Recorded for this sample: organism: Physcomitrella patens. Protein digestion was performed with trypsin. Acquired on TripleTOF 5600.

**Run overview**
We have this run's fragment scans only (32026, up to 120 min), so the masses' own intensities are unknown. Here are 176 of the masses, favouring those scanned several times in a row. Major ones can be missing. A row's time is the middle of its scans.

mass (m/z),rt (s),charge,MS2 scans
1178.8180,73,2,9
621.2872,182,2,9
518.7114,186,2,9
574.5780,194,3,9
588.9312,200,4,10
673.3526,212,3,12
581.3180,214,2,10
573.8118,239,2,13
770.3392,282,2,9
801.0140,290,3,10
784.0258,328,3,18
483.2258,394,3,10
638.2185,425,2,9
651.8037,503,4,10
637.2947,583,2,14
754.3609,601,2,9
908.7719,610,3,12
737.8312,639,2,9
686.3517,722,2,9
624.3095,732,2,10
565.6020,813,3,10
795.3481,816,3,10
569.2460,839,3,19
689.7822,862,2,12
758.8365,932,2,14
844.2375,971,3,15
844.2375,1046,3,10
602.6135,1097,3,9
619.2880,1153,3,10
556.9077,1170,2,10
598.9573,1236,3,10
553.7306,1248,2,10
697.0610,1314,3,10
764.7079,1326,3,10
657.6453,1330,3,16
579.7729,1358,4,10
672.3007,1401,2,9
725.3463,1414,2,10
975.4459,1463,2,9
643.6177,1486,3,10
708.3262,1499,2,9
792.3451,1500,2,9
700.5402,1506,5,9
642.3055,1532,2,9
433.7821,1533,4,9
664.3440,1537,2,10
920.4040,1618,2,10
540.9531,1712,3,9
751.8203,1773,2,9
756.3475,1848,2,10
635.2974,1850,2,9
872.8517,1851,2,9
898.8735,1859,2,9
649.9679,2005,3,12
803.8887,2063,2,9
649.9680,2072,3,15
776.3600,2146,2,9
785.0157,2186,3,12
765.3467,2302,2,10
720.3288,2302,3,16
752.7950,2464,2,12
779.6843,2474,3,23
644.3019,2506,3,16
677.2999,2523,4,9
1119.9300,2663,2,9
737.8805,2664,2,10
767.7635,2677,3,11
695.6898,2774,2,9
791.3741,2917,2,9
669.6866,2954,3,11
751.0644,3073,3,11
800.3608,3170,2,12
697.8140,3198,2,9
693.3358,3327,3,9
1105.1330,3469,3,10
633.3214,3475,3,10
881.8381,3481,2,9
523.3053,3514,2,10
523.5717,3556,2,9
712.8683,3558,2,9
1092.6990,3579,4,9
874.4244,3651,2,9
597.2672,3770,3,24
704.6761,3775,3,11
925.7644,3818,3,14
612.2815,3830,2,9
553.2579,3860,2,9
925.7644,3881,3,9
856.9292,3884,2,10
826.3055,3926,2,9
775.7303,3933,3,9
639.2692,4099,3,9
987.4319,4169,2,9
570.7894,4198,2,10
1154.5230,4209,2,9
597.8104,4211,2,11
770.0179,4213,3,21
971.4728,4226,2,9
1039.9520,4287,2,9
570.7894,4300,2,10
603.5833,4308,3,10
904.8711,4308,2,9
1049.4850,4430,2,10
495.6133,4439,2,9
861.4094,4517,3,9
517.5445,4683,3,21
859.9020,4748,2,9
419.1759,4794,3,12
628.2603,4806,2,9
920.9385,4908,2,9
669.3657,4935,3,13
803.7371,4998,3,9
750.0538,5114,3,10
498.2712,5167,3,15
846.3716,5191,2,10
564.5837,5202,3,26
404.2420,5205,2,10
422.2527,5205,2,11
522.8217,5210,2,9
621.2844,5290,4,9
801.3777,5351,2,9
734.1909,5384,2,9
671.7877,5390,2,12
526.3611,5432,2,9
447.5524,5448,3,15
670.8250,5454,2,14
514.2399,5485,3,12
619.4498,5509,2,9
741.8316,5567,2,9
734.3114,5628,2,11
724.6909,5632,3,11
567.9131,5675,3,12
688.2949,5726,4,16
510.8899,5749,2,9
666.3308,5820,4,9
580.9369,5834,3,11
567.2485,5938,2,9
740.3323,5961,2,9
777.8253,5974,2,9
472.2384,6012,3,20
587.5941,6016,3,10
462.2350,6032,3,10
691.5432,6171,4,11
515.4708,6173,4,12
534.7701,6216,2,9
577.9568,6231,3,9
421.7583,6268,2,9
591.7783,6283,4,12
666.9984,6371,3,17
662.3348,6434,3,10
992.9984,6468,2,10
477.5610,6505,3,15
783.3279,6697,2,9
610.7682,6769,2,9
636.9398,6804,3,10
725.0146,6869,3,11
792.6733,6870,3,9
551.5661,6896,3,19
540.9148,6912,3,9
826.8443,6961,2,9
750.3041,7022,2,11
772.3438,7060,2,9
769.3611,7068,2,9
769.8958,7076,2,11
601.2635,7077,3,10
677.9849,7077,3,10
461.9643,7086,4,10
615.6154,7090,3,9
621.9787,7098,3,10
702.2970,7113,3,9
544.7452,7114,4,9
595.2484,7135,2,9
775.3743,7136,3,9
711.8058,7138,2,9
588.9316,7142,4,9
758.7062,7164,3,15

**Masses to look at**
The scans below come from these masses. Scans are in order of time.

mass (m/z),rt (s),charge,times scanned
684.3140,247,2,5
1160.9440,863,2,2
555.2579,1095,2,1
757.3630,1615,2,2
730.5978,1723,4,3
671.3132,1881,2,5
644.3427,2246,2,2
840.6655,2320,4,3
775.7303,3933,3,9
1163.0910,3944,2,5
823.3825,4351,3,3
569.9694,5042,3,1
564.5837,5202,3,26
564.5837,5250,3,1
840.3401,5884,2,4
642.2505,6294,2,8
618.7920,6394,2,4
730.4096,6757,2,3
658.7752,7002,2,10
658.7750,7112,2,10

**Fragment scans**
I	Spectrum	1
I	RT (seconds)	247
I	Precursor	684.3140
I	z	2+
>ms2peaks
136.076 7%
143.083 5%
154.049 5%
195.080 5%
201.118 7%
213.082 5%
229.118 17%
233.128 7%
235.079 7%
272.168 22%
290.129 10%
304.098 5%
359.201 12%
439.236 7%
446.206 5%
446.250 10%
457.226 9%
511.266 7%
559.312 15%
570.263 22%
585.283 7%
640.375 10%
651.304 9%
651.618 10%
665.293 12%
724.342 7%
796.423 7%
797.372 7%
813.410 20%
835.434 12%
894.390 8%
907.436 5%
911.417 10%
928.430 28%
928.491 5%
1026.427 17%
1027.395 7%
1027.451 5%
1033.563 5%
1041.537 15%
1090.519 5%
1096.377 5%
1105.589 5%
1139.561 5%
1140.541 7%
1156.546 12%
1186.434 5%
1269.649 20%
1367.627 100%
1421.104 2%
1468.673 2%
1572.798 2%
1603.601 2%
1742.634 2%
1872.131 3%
Peak labels:
b2 229.118
y2 272.168
y3 359.201
b4 457.226
y5 559.312
y10++ 570.263
b5 585.283
y8-H3PO4 813.410
y9-H3PO4 928.430
y9 1026.427
y10-H3PO4 1041.537
y11-H3PO4 1156.546
Possible sequences:
1. IDIDQGS(ph)LSSPR (90%)
2. IDIDQGSLS(ph)SPR (5%)
Localization is not certain.

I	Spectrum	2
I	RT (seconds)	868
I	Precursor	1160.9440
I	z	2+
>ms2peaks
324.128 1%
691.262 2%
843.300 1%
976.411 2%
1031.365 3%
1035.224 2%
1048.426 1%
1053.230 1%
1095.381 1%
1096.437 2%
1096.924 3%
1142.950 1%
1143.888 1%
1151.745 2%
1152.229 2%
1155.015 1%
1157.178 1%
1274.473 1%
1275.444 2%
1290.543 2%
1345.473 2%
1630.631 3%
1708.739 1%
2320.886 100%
Peak labels:
b7 691.262
y5 843.300
b10 976.411
y7 1031.365
y9 1274.473
b13 1290.543
y10 1345.473
y13 1630.631
parent 2320.886
Possible sequences:
1. GQM(ox)GDSVGEVANESTTC(gsh)SDL (35%)

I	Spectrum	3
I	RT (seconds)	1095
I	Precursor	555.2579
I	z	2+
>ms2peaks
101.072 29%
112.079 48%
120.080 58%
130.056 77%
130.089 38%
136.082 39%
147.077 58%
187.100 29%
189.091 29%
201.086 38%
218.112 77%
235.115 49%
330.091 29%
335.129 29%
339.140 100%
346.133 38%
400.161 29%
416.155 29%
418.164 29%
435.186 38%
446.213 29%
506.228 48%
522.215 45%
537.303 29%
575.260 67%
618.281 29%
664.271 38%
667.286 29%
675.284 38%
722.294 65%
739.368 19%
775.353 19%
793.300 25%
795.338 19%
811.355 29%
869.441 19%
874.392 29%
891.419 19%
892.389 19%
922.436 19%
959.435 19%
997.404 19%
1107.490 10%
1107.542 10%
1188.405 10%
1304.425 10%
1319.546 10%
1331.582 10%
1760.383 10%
Peak labels:
imm. F 120.080
y1 147.077
b2 189.091
y2-NH3 201.086
y2 218.112
int. TDFA 435.186
b5 522.215
b7 722.294
b9-H2O 874.392
b9 892.389
Possible sequences:
1. STDFAAEVAAQ (99%)

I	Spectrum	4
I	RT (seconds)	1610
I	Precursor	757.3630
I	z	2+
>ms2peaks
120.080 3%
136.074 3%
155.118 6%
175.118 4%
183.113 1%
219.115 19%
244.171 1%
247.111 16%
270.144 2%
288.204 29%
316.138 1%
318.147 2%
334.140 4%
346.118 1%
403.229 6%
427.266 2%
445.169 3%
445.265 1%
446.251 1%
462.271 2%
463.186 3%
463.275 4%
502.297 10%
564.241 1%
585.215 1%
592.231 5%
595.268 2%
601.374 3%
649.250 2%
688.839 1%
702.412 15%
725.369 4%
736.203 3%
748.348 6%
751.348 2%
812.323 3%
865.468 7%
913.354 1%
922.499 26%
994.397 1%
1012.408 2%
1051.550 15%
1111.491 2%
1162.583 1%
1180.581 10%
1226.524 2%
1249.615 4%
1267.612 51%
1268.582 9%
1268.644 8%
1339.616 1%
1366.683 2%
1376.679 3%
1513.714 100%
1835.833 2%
Peak labels:
imm. Y 136.074
y1 175.118
b2-CH4SO 183.113
a2 219.115
b2 247.111
b3-CH4SO 270.144
y2 288.204
b3-H2O 316.138
b3 334.140
y3 403.229
b4-H2O 445.169
b4 463.186
y4 502.297
b5 592.231
y5 601.374
b6 649.250
y6 702.412
parent-H2O++ 748.348
b7 812.323
y7 865.468
b8 913.354
y8 922.499
y9 1051.550
b10 1111.491
y10-H2O 1162.583
y10 1180.581
b11 1226.524
y11-H2O 1249.615
y11 1267.612
b12 1339.616
y12 1366.683
parent 1513.714
Possible sequences:
1. M(ox)VSEEGYTVVDIR (99%)

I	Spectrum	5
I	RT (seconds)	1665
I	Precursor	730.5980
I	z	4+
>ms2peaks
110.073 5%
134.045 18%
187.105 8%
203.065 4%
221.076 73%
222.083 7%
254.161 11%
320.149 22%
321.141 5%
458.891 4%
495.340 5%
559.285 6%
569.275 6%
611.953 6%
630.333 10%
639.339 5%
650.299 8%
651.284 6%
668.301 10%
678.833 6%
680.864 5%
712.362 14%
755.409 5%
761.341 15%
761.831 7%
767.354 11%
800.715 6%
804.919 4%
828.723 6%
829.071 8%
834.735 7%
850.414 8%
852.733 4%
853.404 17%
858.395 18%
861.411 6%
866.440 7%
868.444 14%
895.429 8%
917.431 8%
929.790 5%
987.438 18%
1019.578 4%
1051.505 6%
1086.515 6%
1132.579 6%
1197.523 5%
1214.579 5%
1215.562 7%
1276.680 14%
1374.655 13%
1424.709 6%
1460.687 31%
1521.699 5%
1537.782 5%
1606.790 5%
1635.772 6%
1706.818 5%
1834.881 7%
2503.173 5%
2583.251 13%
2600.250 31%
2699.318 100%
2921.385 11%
Peak labels:
imm. H 110.073
y1 134.045
y2-H2O 203.065
y2 221.076
b2 254.161
y3 320.149
b12+++ 458.891
b4 495.340
b9++ 559.285
b15+++ 569.275
b16+++ 611.953
b12-H2O++ 678.833
b13-H3PO4++ 712.362
b13++ 761.341
b21+++ 800.715
b15++ 853.404
y8 858.395
b16-H3PO4++ 868.444
b16++ 917.431
y9 987.438
b9-H3PO4 1019.578
y10 1086.515
y11-NH3 1197.523
y11 1214.579
b12-H3PO4 1276.680
b12 1374.655
b13 1521.699
b23-NH3 2583.251
b23 2600.250
b24 2699.318
Possible sequences:
1. RPLKPS(ph)RSDAADM(ox)LAQVESNHTVVSD (60%)
2. RPLKPSRS(ph)DAADM(ox)LAQVESNHTVVSD (40%)
Localization is not certain.

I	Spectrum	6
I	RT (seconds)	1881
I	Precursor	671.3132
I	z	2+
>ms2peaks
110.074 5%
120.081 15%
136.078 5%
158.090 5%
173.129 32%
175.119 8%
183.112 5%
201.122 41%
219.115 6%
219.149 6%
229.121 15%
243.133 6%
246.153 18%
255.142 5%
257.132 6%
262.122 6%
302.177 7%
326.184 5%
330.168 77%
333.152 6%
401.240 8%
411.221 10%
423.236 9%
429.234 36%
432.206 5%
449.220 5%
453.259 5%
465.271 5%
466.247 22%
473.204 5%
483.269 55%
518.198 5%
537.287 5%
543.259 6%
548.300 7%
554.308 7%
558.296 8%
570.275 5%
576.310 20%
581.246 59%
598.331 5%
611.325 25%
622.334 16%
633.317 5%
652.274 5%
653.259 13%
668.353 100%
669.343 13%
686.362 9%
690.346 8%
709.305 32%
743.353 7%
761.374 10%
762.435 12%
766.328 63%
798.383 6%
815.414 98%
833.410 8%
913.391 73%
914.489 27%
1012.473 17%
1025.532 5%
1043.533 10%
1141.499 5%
Peak labels:
imm. F 120.081
y1-NH3 158.090
a2 173.129
y1 175.119
b2-H2O 183.112
b2 201.122
int. LE 243.133
y2 246.153
b3 330.168
a4 401.240
b4-H2O 411.221
b4 429.234
y5-H3PO4 483.269
y6-H3PO4 554.308
b5-H2O 558.296
b5 576.310
y5 581.246
y7-H3PO4 611.325
parent-H3PO4++ 622.334
b6 633.317
y6 652.274
y8-H3PO4 668.353
b7 690.346
y7 709.305
b8 761.374
y8 766.328
y9-H3PO4 815.414
y9 913.391
y10-H3PO4 914.489
y10 1012.473
y11-H3PO4 1043.533
y11 1141.499
Possible sequences:
1. SLEVFGGAPAS(ph)AR (99%)

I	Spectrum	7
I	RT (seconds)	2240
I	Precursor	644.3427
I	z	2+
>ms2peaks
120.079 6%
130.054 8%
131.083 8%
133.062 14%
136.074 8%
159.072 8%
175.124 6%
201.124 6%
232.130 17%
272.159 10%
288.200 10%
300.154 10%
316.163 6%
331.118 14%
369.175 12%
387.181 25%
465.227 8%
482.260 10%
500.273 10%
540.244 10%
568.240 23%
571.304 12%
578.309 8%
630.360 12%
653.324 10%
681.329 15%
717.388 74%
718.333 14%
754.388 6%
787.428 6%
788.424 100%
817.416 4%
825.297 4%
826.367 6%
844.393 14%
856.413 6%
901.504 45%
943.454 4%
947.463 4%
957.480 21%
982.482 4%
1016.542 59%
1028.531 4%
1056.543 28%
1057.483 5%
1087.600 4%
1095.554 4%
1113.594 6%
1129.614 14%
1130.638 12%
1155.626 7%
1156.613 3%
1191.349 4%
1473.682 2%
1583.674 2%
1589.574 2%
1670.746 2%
Peak labels:
a2 131.083
b3 272.159
y2 288.200
int. ALD 300.154
b4-H2O 369.175
b4 387.181
b5-H2O 482.260
b5 500.273
b6 571.304
y5 630.360
y6 717.388
y7 788.424
y8 901.504
b10-H2O 982.482
y9 1016.542
b11-H2O 1095.554
b11 1113.594
y10 1129.614
Possible sequences:
1. SALDLASNEVIR (90%)

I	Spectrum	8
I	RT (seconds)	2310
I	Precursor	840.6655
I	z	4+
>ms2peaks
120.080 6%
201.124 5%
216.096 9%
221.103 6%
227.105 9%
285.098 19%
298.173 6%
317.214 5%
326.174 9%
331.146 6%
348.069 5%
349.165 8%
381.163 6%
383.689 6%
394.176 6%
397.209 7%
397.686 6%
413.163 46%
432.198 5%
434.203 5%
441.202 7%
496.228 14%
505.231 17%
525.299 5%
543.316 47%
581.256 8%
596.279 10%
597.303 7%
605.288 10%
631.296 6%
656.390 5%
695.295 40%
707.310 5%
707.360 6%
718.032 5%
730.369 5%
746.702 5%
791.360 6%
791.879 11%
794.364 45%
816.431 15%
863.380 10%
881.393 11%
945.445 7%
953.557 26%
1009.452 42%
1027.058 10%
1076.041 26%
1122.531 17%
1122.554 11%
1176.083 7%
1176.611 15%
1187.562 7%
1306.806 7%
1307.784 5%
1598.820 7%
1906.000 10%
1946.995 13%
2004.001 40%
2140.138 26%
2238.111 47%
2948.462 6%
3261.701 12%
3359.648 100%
Peak labels:
imm. F 120.080
y2-NH3 201.124
int. SQ 216.096
b2-CH4SO 221.103
int. PE 227.105
b2 285.098
y3 317.214
int. PEVA 397.209
b8++ 397.686
b3 413.163
b9-H2O++ 432.198
b9++ 441.202
b10-H2O++ 496.228
b10++ 505.231
y5-H2O 525.299
y5 543.316
b5 581.256
b12-H2O++ 596.279
b12++ 605.288
b7-CH4SO 631.296
y6 656.390
b7 695.295
y21+++ 746.702
b16-H2O++ 791.360
b8 794.364
y15++ 816.431
b9-H2O 863.380
b9 881.393
y9 953.557
b10 1009.452
y20-H3PO4++ 1027.058
y20++ 1076.041
b11 1122.531
y22++ 1176.083
y12 1306.806
y19-H3PO4 1906.000
y18 1946.995
y19 2004.001
y21-H3PO4 2140.138
y21 2238.111
parent 3359.648
Possible sequences:
1. M(ox)HQPAGGVSQISFGGEESAS(ph)PKKPVTIPEVAK (85%)
2. M(ox)HQPAGGVSQISFGGEES(ph)ASPKKPVTIPEVAK (15%)
Localization is not certain.

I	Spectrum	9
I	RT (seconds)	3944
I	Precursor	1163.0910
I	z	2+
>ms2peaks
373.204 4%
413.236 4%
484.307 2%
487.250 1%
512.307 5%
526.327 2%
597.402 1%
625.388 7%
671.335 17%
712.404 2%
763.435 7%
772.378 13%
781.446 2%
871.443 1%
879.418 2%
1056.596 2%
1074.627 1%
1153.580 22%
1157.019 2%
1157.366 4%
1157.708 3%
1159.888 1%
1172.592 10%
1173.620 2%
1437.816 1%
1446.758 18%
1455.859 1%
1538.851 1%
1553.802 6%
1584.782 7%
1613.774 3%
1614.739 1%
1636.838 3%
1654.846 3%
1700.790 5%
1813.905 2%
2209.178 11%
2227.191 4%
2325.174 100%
Peak labels:
y3 373.204
b4 413.236
y4 487.250
b5 512.307
b6 625.388
y6 671.335
y7 772.378
b8-H3PO4 781.446
y8 871.443
b8 879.418
b11-H3PO4 1074.627
y11 1153.580
b11 1172.592
y14 1446.758
b15 1553.802
y15 1613.774
b16-H2O 1636.838
b16 1654.846
y16 1700.790
parent 2325.174
Possible sequences:
1. VLEAVLSS(ph)PPVPNAVTPSNPEK (95%)

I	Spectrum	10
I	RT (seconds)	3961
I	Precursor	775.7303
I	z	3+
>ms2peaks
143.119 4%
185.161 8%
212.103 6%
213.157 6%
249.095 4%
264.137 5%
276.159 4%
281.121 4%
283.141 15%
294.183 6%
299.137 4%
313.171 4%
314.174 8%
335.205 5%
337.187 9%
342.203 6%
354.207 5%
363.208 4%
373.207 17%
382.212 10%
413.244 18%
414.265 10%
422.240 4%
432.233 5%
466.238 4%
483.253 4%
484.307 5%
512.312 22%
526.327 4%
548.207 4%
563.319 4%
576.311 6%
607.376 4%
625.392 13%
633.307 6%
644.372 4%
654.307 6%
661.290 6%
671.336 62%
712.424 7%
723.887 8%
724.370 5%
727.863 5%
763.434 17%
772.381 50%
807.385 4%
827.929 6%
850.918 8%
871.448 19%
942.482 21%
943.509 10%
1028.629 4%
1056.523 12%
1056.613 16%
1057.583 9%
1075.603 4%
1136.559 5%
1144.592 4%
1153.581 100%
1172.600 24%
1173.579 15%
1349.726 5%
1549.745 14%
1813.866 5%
The same neutral mass as scan 9, in a different charge state and at about the same time. Recurring here: that scan's b5, b6, b11, y3, y6, y7, y8 and y11.
Peak labels:
a2 185.161
int. PN 212.103
b2 213.157
y2 276.159
int. PNA 283.141
int. PPV 294.183
int. PSN 299.137
b3 342.203
y3 373.207
b4 413.244
int. PNAVT 483.253
b5 512.312
int. PPVPNA 576.311
b6-H2O 607.376
b6 625.392
y6-NH3 654.307
y6 671.336
b7 712.424
y14++ 723.887
y7 772.381
y15++ 807.385
y8 871.448
y9 942.482
y19-H3PO4++ 943.509
y10 1056.523
y11-NH3 1136.559
y11 1153.581
b11 1172.600
y13 1349.726
y17 1813.866
Possible sequences:
1. VLEAVLSS(ph)PPVPNAVTPSNPEK (99%)

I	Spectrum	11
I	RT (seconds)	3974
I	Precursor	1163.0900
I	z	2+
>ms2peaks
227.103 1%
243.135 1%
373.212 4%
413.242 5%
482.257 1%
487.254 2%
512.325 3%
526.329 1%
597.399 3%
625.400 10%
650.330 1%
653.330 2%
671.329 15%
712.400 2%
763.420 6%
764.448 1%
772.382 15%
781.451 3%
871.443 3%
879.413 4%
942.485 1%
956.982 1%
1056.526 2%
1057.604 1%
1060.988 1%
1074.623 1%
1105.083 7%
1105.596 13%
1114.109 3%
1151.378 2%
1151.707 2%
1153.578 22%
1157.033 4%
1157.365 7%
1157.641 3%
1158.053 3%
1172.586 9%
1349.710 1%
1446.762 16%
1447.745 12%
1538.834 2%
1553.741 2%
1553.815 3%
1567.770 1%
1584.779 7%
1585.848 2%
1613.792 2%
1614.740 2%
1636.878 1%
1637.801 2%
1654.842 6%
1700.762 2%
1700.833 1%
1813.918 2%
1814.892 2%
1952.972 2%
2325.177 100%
The same precursor as scan 9. Recurring here: that scan's y3, y4, y6, y7, y8, y11, y14 and y16.
Peak labels:
y3 373.212
b4 413.242
y4 487.254
a6 597.399
b6 625.400
y6-H2O 653.330
y6 671.329
y7 772.382
b8-H3PO4 781.451
y8 871.443
b8 879.413
y9 942.485
y18++ 956.982
y10 1056.526
b11-H3PO4 1074.623
parent-H3PO4++ 1114.109
y11 1153.578
b11 1172.586
y13 1349.710
y14 1446.762
b15 1553.815
b16-NH3 1637.801
b16 1654.842
y16 1700.762
b19 1952.972
parent 2325.177
Possible sequences:
1. VLEAVLSS(ph)PPVPNAVTPSNPEK (75%)
2. VLEAVLS(ph)SPPVPNAVTPSNPEK (25%)
Localization is not certain.

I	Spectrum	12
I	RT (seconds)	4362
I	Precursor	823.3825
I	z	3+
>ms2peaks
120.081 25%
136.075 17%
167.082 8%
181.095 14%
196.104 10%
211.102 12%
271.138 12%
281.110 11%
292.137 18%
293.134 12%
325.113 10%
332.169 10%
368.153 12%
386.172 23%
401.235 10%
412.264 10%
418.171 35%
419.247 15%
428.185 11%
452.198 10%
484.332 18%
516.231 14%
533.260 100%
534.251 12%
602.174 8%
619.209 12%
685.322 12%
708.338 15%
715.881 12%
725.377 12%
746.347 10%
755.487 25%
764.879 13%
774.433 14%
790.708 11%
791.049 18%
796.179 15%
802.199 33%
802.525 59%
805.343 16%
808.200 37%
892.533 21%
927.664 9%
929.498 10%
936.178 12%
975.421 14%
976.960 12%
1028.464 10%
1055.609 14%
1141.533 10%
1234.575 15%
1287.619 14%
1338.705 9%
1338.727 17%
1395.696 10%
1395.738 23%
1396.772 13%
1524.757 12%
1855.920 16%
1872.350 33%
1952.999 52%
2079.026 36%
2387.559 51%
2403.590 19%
Peak labels:
imm. F 120.081
imm. Y 136.075
b2 292.137
b4-H3PO4 418.171
y4 484.332
y7 755.487
parent-H3PO4+++ 790.708
parent-H3PO4+++ isotope 791.049
y8 892.533
b9-H3PO4 975.421
y9 1055.609
parent++ 1234.575
y12 1338.727
y13 1395.738
y14 1524.757
y17 1855.920
y18 1952.999
y20-H3PO4 2079.026
Possible sequences:
1. YQGS(ph)PPSFEGPGEYHGTLPIVR (85%)

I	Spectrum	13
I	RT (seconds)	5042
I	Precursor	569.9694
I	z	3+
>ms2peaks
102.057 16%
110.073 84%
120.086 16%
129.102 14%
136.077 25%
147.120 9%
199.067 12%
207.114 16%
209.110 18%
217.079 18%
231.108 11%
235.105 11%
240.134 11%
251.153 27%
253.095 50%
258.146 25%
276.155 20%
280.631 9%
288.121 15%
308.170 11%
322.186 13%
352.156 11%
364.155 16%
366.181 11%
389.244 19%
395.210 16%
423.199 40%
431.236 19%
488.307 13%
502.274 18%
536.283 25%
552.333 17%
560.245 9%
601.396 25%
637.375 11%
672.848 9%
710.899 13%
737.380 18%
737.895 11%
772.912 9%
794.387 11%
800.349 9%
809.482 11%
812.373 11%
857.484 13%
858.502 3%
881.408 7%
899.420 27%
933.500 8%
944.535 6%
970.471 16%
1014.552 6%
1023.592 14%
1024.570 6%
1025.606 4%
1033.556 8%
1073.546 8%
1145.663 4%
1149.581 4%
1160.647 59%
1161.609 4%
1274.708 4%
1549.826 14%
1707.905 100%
Peak labels:
imm. E 102.057
imm. H 110.073
y1-H2O 129.102
y2-H2O 258.146
y2 276.155
b3 288.121
int. VAH 308.170
int. AHI 322.186
int. IHD 366.181
y3 389.244
int. HDVA 423.199
y4 488.307
y5 601.396
y11++ 637.375
y12++ 710.899
b7 800.349
y7 809.482
b8-H2O 881.408
b8 899.420
b9 970.471
y9 1023.592
y10 1160.647
y13 1549.826
parent 1707.905
Possible sequences:
1. ASEFIHDVAHIVLEK (90%)

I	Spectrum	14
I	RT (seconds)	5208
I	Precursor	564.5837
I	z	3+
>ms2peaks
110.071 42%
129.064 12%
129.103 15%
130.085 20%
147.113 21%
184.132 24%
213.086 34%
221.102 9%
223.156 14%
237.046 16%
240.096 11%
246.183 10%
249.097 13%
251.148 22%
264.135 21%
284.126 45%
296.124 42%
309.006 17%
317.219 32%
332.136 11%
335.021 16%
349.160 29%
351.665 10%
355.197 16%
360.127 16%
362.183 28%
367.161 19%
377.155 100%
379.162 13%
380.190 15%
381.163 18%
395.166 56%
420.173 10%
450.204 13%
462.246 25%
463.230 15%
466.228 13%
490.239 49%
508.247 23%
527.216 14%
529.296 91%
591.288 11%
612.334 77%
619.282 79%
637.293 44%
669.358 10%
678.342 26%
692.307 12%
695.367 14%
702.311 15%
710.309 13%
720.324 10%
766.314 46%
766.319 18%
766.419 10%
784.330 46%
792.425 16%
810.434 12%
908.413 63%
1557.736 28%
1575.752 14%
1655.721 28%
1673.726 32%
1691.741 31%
Peak labels:
imm. H 110.071
y1-H2O 129.103
y1-NH3 130.085
y1 147.113
int. PD 213.086
int. HL-CO 223.156
b2-H2O 240.096
y2 246.183
int. HL 251.148
int. PDA 284.126
y3 317.219
int. HLE-H2O 362.183
b3-H2O 377.155
int. HLE 380.190
b3 395.166
b4-H2O 490.239
b4 508.247
y5 529.296
y6-H3PO4 612.334
b5-H2O 619.282
b5 637.293
y6-H2O 692.307
y6 710.309
b6-H2O 766.319
b6 784.330
y8-H3PO4 810.434
y8 908.413
parent 1691.741
Possible sequences:
1. EQHLEM(ox)PTT(ph)PDAVK (99%)

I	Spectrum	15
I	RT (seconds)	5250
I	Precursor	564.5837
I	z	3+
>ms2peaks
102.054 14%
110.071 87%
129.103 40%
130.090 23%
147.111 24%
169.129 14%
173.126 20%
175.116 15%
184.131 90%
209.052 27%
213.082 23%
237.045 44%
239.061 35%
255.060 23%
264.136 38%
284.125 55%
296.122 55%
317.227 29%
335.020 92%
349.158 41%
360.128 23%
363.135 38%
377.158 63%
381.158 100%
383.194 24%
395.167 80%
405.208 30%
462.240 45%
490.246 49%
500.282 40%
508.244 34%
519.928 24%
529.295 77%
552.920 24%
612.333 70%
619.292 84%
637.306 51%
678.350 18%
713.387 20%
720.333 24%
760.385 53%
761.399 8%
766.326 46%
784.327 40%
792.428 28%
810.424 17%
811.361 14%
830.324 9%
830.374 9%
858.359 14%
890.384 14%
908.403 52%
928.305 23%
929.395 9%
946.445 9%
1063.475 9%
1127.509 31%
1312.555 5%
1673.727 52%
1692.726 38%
The same precursor as scan 14. Recurring here: scan 14's b3, b4, b5, b6, y1, y5 and y8.
Peak labels:
a1 102.054
imm. H 110.071
y1-H2O 129.103
y1 147.111
int. PDA 284.125
b3-H2O 377.158
int. PDAV 383.194
b3 395.167
b4-H2O 490.246
b4 508.244
y5 529.295
y6-H3PO4 612.333
b5-H2O 619.292
b5 637.306
y7-H3PO4 713.387
b6-CH4SO 720.333
b6-H2O 766.326
b6 784.327
y8-H3PO4 810.424
y7 811.361
y8 908.403
Possible sequences:
1. EQHLEM(ox)PTT(ph)PDAVK (98%)

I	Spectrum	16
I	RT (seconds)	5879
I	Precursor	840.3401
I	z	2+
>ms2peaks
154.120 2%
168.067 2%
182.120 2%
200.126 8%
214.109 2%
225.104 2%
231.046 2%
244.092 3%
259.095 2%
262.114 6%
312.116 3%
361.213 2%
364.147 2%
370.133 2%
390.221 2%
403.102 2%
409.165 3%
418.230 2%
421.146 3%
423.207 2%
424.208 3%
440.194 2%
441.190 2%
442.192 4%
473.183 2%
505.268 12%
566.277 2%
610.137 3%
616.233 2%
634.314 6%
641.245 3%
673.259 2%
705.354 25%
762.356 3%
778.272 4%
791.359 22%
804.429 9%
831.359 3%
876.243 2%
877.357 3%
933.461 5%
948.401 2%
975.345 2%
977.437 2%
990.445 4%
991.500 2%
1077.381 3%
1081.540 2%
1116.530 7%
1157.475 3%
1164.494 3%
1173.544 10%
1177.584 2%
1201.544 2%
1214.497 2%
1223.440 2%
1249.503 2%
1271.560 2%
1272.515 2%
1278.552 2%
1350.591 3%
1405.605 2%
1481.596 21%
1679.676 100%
Peak labels:
b3 262.114
y3 361.213
y4 418.230
y5 505.268
y6 634.314
y7 705.354
b9-H3PO4 778.272
parent-H3PO4++ 791.359
y8 804.429
b9 876.243
b10-H3PO4 877.357
y9 933.461
b11-H3PO4 948.401
b10 975.345
y12-H3PO4 1116.530
y11 1157.475
y13-H3PO4 1173.544
y12 1214.497
Possible sequences:
1. FGGM(ox)GGS(ph)GEVAESGSVR (99%)

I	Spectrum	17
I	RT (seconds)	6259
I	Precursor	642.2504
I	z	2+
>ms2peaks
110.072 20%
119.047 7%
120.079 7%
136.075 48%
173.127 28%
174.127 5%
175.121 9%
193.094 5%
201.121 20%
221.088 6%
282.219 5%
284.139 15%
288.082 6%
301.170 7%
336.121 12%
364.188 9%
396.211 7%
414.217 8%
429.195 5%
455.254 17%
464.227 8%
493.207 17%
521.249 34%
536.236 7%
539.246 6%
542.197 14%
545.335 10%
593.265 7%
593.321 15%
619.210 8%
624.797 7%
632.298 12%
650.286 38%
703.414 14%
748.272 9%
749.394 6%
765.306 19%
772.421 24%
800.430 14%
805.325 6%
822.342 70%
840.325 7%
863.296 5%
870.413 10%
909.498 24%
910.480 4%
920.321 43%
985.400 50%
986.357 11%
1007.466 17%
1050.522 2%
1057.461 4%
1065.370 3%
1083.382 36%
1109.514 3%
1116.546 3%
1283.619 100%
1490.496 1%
Peak labels:
imm. Y 136.075
a2 173.127
y1 175.121
b2 201.121
int. YGD 336.121
b3 364.188
y4-H3PO4 464.227
y9-H3PO4++ 493.207
y5-H3PO4 521.249
b5 536.236
y9++ 542.197
parent-H3PO4++ 593.265
y6-H3PO4 650.286
y6 748.272
y8-H3PO4 822.342
y7 863.296
y8 920.321
y9-H3PO4 985.400
y9-H2O 1065.370
y9 1083.382
Possible sequences:
1. SLYGDEGYGS(ph)R (99%)

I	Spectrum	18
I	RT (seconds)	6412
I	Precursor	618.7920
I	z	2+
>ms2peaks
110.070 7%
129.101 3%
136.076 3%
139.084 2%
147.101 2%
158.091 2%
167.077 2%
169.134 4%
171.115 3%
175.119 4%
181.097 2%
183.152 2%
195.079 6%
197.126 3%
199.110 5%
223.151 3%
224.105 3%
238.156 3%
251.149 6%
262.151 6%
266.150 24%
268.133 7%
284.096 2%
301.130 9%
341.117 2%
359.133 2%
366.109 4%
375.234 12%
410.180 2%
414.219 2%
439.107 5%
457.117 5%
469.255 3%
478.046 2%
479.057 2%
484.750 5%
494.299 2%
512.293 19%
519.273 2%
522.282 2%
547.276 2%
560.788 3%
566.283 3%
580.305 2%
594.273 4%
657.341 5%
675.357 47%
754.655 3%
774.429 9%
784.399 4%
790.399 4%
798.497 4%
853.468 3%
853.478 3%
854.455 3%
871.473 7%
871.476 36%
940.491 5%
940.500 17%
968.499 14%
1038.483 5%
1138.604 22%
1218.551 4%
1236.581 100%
Peak labels:
imm. H 110.070
imm. Y 136.076
y1-NH3 158.091
a2 171.115
y1 175.119
b2-H2O 181.097
b2 199.110
int. HL 251.149
y2 262.151
b3-H3PO4 268.133
int. YH 301.130
b3 366.109
y3 375.234
y4 512.293
y9-H3PO4++ 519.273
y5-H2O 657.341
y5 675.357
y6 774.429
y7-H2O 853.468
y7-NH3 854.455
y7 871.476
y8-H3PO4 940.500
y8 1038.483
parent 1236.581
Possible sequences:
1. TPS(ph)PVYHLSR (99%)

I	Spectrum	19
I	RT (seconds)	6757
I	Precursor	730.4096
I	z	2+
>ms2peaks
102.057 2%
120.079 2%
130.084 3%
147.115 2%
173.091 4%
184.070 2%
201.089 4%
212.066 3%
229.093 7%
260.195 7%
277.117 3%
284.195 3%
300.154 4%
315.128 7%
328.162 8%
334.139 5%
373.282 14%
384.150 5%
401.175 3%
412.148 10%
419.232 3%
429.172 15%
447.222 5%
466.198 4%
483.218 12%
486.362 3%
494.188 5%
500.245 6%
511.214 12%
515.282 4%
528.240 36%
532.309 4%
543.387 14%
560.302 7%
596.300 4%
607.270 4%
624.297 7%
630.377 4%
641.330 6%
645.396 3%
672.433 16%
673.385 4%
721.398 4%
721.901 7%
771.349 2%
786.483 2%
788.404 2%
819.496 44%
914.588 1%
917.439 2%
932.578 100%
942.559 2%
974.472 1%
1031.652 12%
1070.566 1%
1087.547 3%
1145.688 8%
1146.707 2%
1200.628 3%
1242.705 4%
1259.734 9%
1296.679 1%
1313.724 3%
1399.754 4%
Peak labels:
y1-NH3 130.084
y1 147.115
y2 260.195
y3 373.282
b4 401.175
b9-NH3++ 500.245
b5-H2O 511.214
y5 543.387
parent-H2O++ 721.398
parent-NH3++ 721.901
y7-NH3 786.483
y8-NH3 914.588
b8 917.439
b10 1087.547
y10 1146.707
b11 1200.628
b12-NH3 1296.679
b12 1313.724
Possible sequences:
1. ESPSQKPYVAIIK (98%)

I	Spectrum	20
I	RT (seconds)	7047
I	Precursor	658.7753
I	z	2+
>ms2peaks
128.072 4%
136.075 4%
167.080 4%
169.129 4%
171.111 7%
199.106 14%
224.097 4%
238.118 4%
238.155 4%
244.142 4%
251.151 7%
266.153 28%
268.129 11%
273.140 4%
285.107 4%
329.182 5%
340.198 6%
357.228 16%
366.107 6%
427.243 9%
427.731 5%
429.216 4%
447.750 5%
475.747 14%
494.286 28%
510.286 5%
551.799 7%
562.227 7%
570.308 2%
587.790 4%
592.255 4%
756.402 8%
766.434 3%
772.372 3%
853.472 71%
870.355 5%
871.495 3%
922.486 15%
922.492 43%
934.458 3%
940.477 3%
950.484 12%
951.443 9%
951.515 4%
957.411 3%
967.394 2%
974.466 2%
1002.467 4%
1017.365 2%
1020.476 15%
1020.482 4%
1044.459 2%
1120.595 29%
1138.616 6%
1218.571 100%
Against scan 18, this peptide measures about 79.97 Da heavier. Shared peaks include that scan's b2 and b3. Shifted by that mass: scan 18's y4 to 592.255, y7 to 951.443.
Peak labels:
imm. Y 136.075
a2 171.111
b2 199.106
y2-H3PO4 244.142
b3-H3PO4 268.129
y5-H3PO4++ 329.182
y3-H3PO4 357.228
b3 366.107
y7-H3PO4++ 427.243
y4-H3PO4 494.286
b5 562.227
y4 592.255
y6-H3PO4 756.402
y7-H3PO4 853.472
y7 951.443
b8-H2O 957.411
y8-H3PO4 1020.476
b9-H3PO4 1044.459
Possible sequences:
1. TPS(ph)PVYHLS(ph)R (99%)

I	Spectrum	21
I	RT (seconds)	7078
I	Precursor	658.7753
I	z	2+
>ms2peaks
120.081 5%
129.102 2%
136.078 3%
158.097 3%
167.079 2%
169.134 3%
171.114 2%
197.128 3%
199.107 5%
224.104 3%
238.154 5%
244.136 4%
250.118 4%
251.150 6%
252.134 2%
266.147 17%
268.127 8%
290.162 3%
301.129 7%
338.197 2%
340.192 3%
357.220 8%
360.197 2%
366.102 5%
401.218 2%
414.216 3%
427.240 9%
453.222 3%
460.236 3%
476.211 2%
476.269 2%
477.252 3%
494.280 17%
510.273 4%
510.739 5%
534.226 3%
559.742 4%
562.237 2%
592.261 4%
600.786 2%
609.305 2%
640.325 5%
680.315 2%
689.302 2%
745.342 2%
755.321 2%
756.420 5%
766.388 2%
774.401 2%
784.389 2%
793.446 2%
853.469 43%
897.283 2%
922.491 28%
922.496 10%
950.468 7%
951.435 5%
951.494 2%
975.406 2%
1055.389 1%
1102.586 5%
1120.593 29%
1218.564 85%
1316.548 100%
The same precursor as scan 20. The peaks in common include that scan's b2, b3, b5, y4 and y7.
Peak labels:
imm. Y 136.078
a2 171.114
b2 199.107
y2-H3PO4 244.136
b3-H3PO4 268.127
y3-H3PO4 357.220
b3 366.102
y7-H3PO4++ 427.240
y4-H3PO4 494.280
y8-H3PO4++ 510.739
a5 534.226
b5 562.237
y4 592.261
y5 755.321
y6-H3PO4 756.420
y7-H3PO4 853.469
y7 951.435
Possible sequences:
1. TPS(ph)PVYHLS(ph)R (98%)

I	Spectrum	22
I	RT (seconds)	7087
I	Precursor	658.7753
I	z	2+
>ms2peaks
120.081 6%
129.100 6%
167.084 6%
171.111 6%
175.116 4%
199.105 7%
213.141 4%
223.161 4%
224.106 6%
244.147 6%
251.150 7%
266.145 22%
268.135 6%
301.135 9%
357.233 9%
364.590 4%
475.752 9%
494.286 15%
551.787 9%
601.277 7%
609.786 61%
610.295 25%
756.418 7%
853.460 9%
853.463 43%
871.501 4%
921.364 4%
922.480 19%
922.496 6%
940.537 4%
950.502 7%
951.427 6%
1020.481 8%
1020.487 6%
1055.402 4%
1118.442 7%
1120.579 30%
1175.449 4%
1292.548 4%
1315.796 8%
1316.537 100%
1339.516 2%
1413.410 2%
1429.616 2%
Compared with scan 18, this peptide measures about 79.97 Da heavier. Recurring here: that scan's b2 and y1. Shifted by that mass: scan 18's y7 to 951.427, y8 to 1118.442.
Peak labels:
a2 171.111
y1 175.116
b2 199.105
y4-H3PO4 494.286
parent-H3PO4++ 609.786
y6-H3PO4 756.418
y7-H3PO4 853.463
y7 951.427
y8-H3PO4 1020.481
y8 1118.442
parent 1316.537
Possible sequences:
1. TPS(ph)PVYHLS(ph)R (85%)
2. T(ph)PSPVYHLS(ph)R (10%)
Localization is not certain.

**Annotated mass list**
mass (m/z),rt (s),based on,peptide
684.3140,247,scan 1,IDIDQGS(ph)LSSPR (site uncertain)
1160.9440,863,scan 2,GQM(ox)GDSVGEVANESTTC(gsh)SDL (only a guess)
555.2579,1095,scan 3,STDFAAEVAAQ
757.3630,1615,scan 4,M(ox)VSEEGYTVVDIR
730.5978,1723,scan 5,RPLKPS(ph)RSDAADM(ox)LAQVESNHTVVSD (site uncertain)
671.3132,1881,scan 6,SLEVFGGAPAS(ph)AR
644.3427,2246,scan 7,SALDLASNEVIR
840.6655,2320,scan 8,M(ox)HQPAGGVSQISFGGEESAS(ph)PKKPVTIPEVAK (site uncertain)
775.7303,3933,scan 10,VLEAVLSS(ph)PPVPNAVTPSNPEK
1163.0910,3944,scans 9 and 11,VLEAVLSS(ph)PPVPNAVTPSNPEK
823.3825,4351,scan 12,YQGS(ph)PPSFEGPGEYHGTLPIVR
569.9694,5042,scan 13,ASEFIHDVAHIVLEK
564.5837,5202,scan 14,EQHLEM(ox)PTT(ph)PDAVK
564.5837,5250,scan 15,EQHLEM(ox)PTT(ph)PDAVK
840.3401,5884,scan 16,FGGM(ox)GGS(ph)GEVAESGSVR
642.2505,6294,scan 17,SLYGDEGYGS(ph)R
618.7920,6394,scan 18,TPS(ph)PVYHLSR
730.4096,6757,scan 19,ESPSQKPYVAIIK
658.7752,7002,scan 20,TPS(ph)PVYHLS(ph)R
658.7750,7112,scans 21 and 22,TPS(ph)PVYHLS(ph)R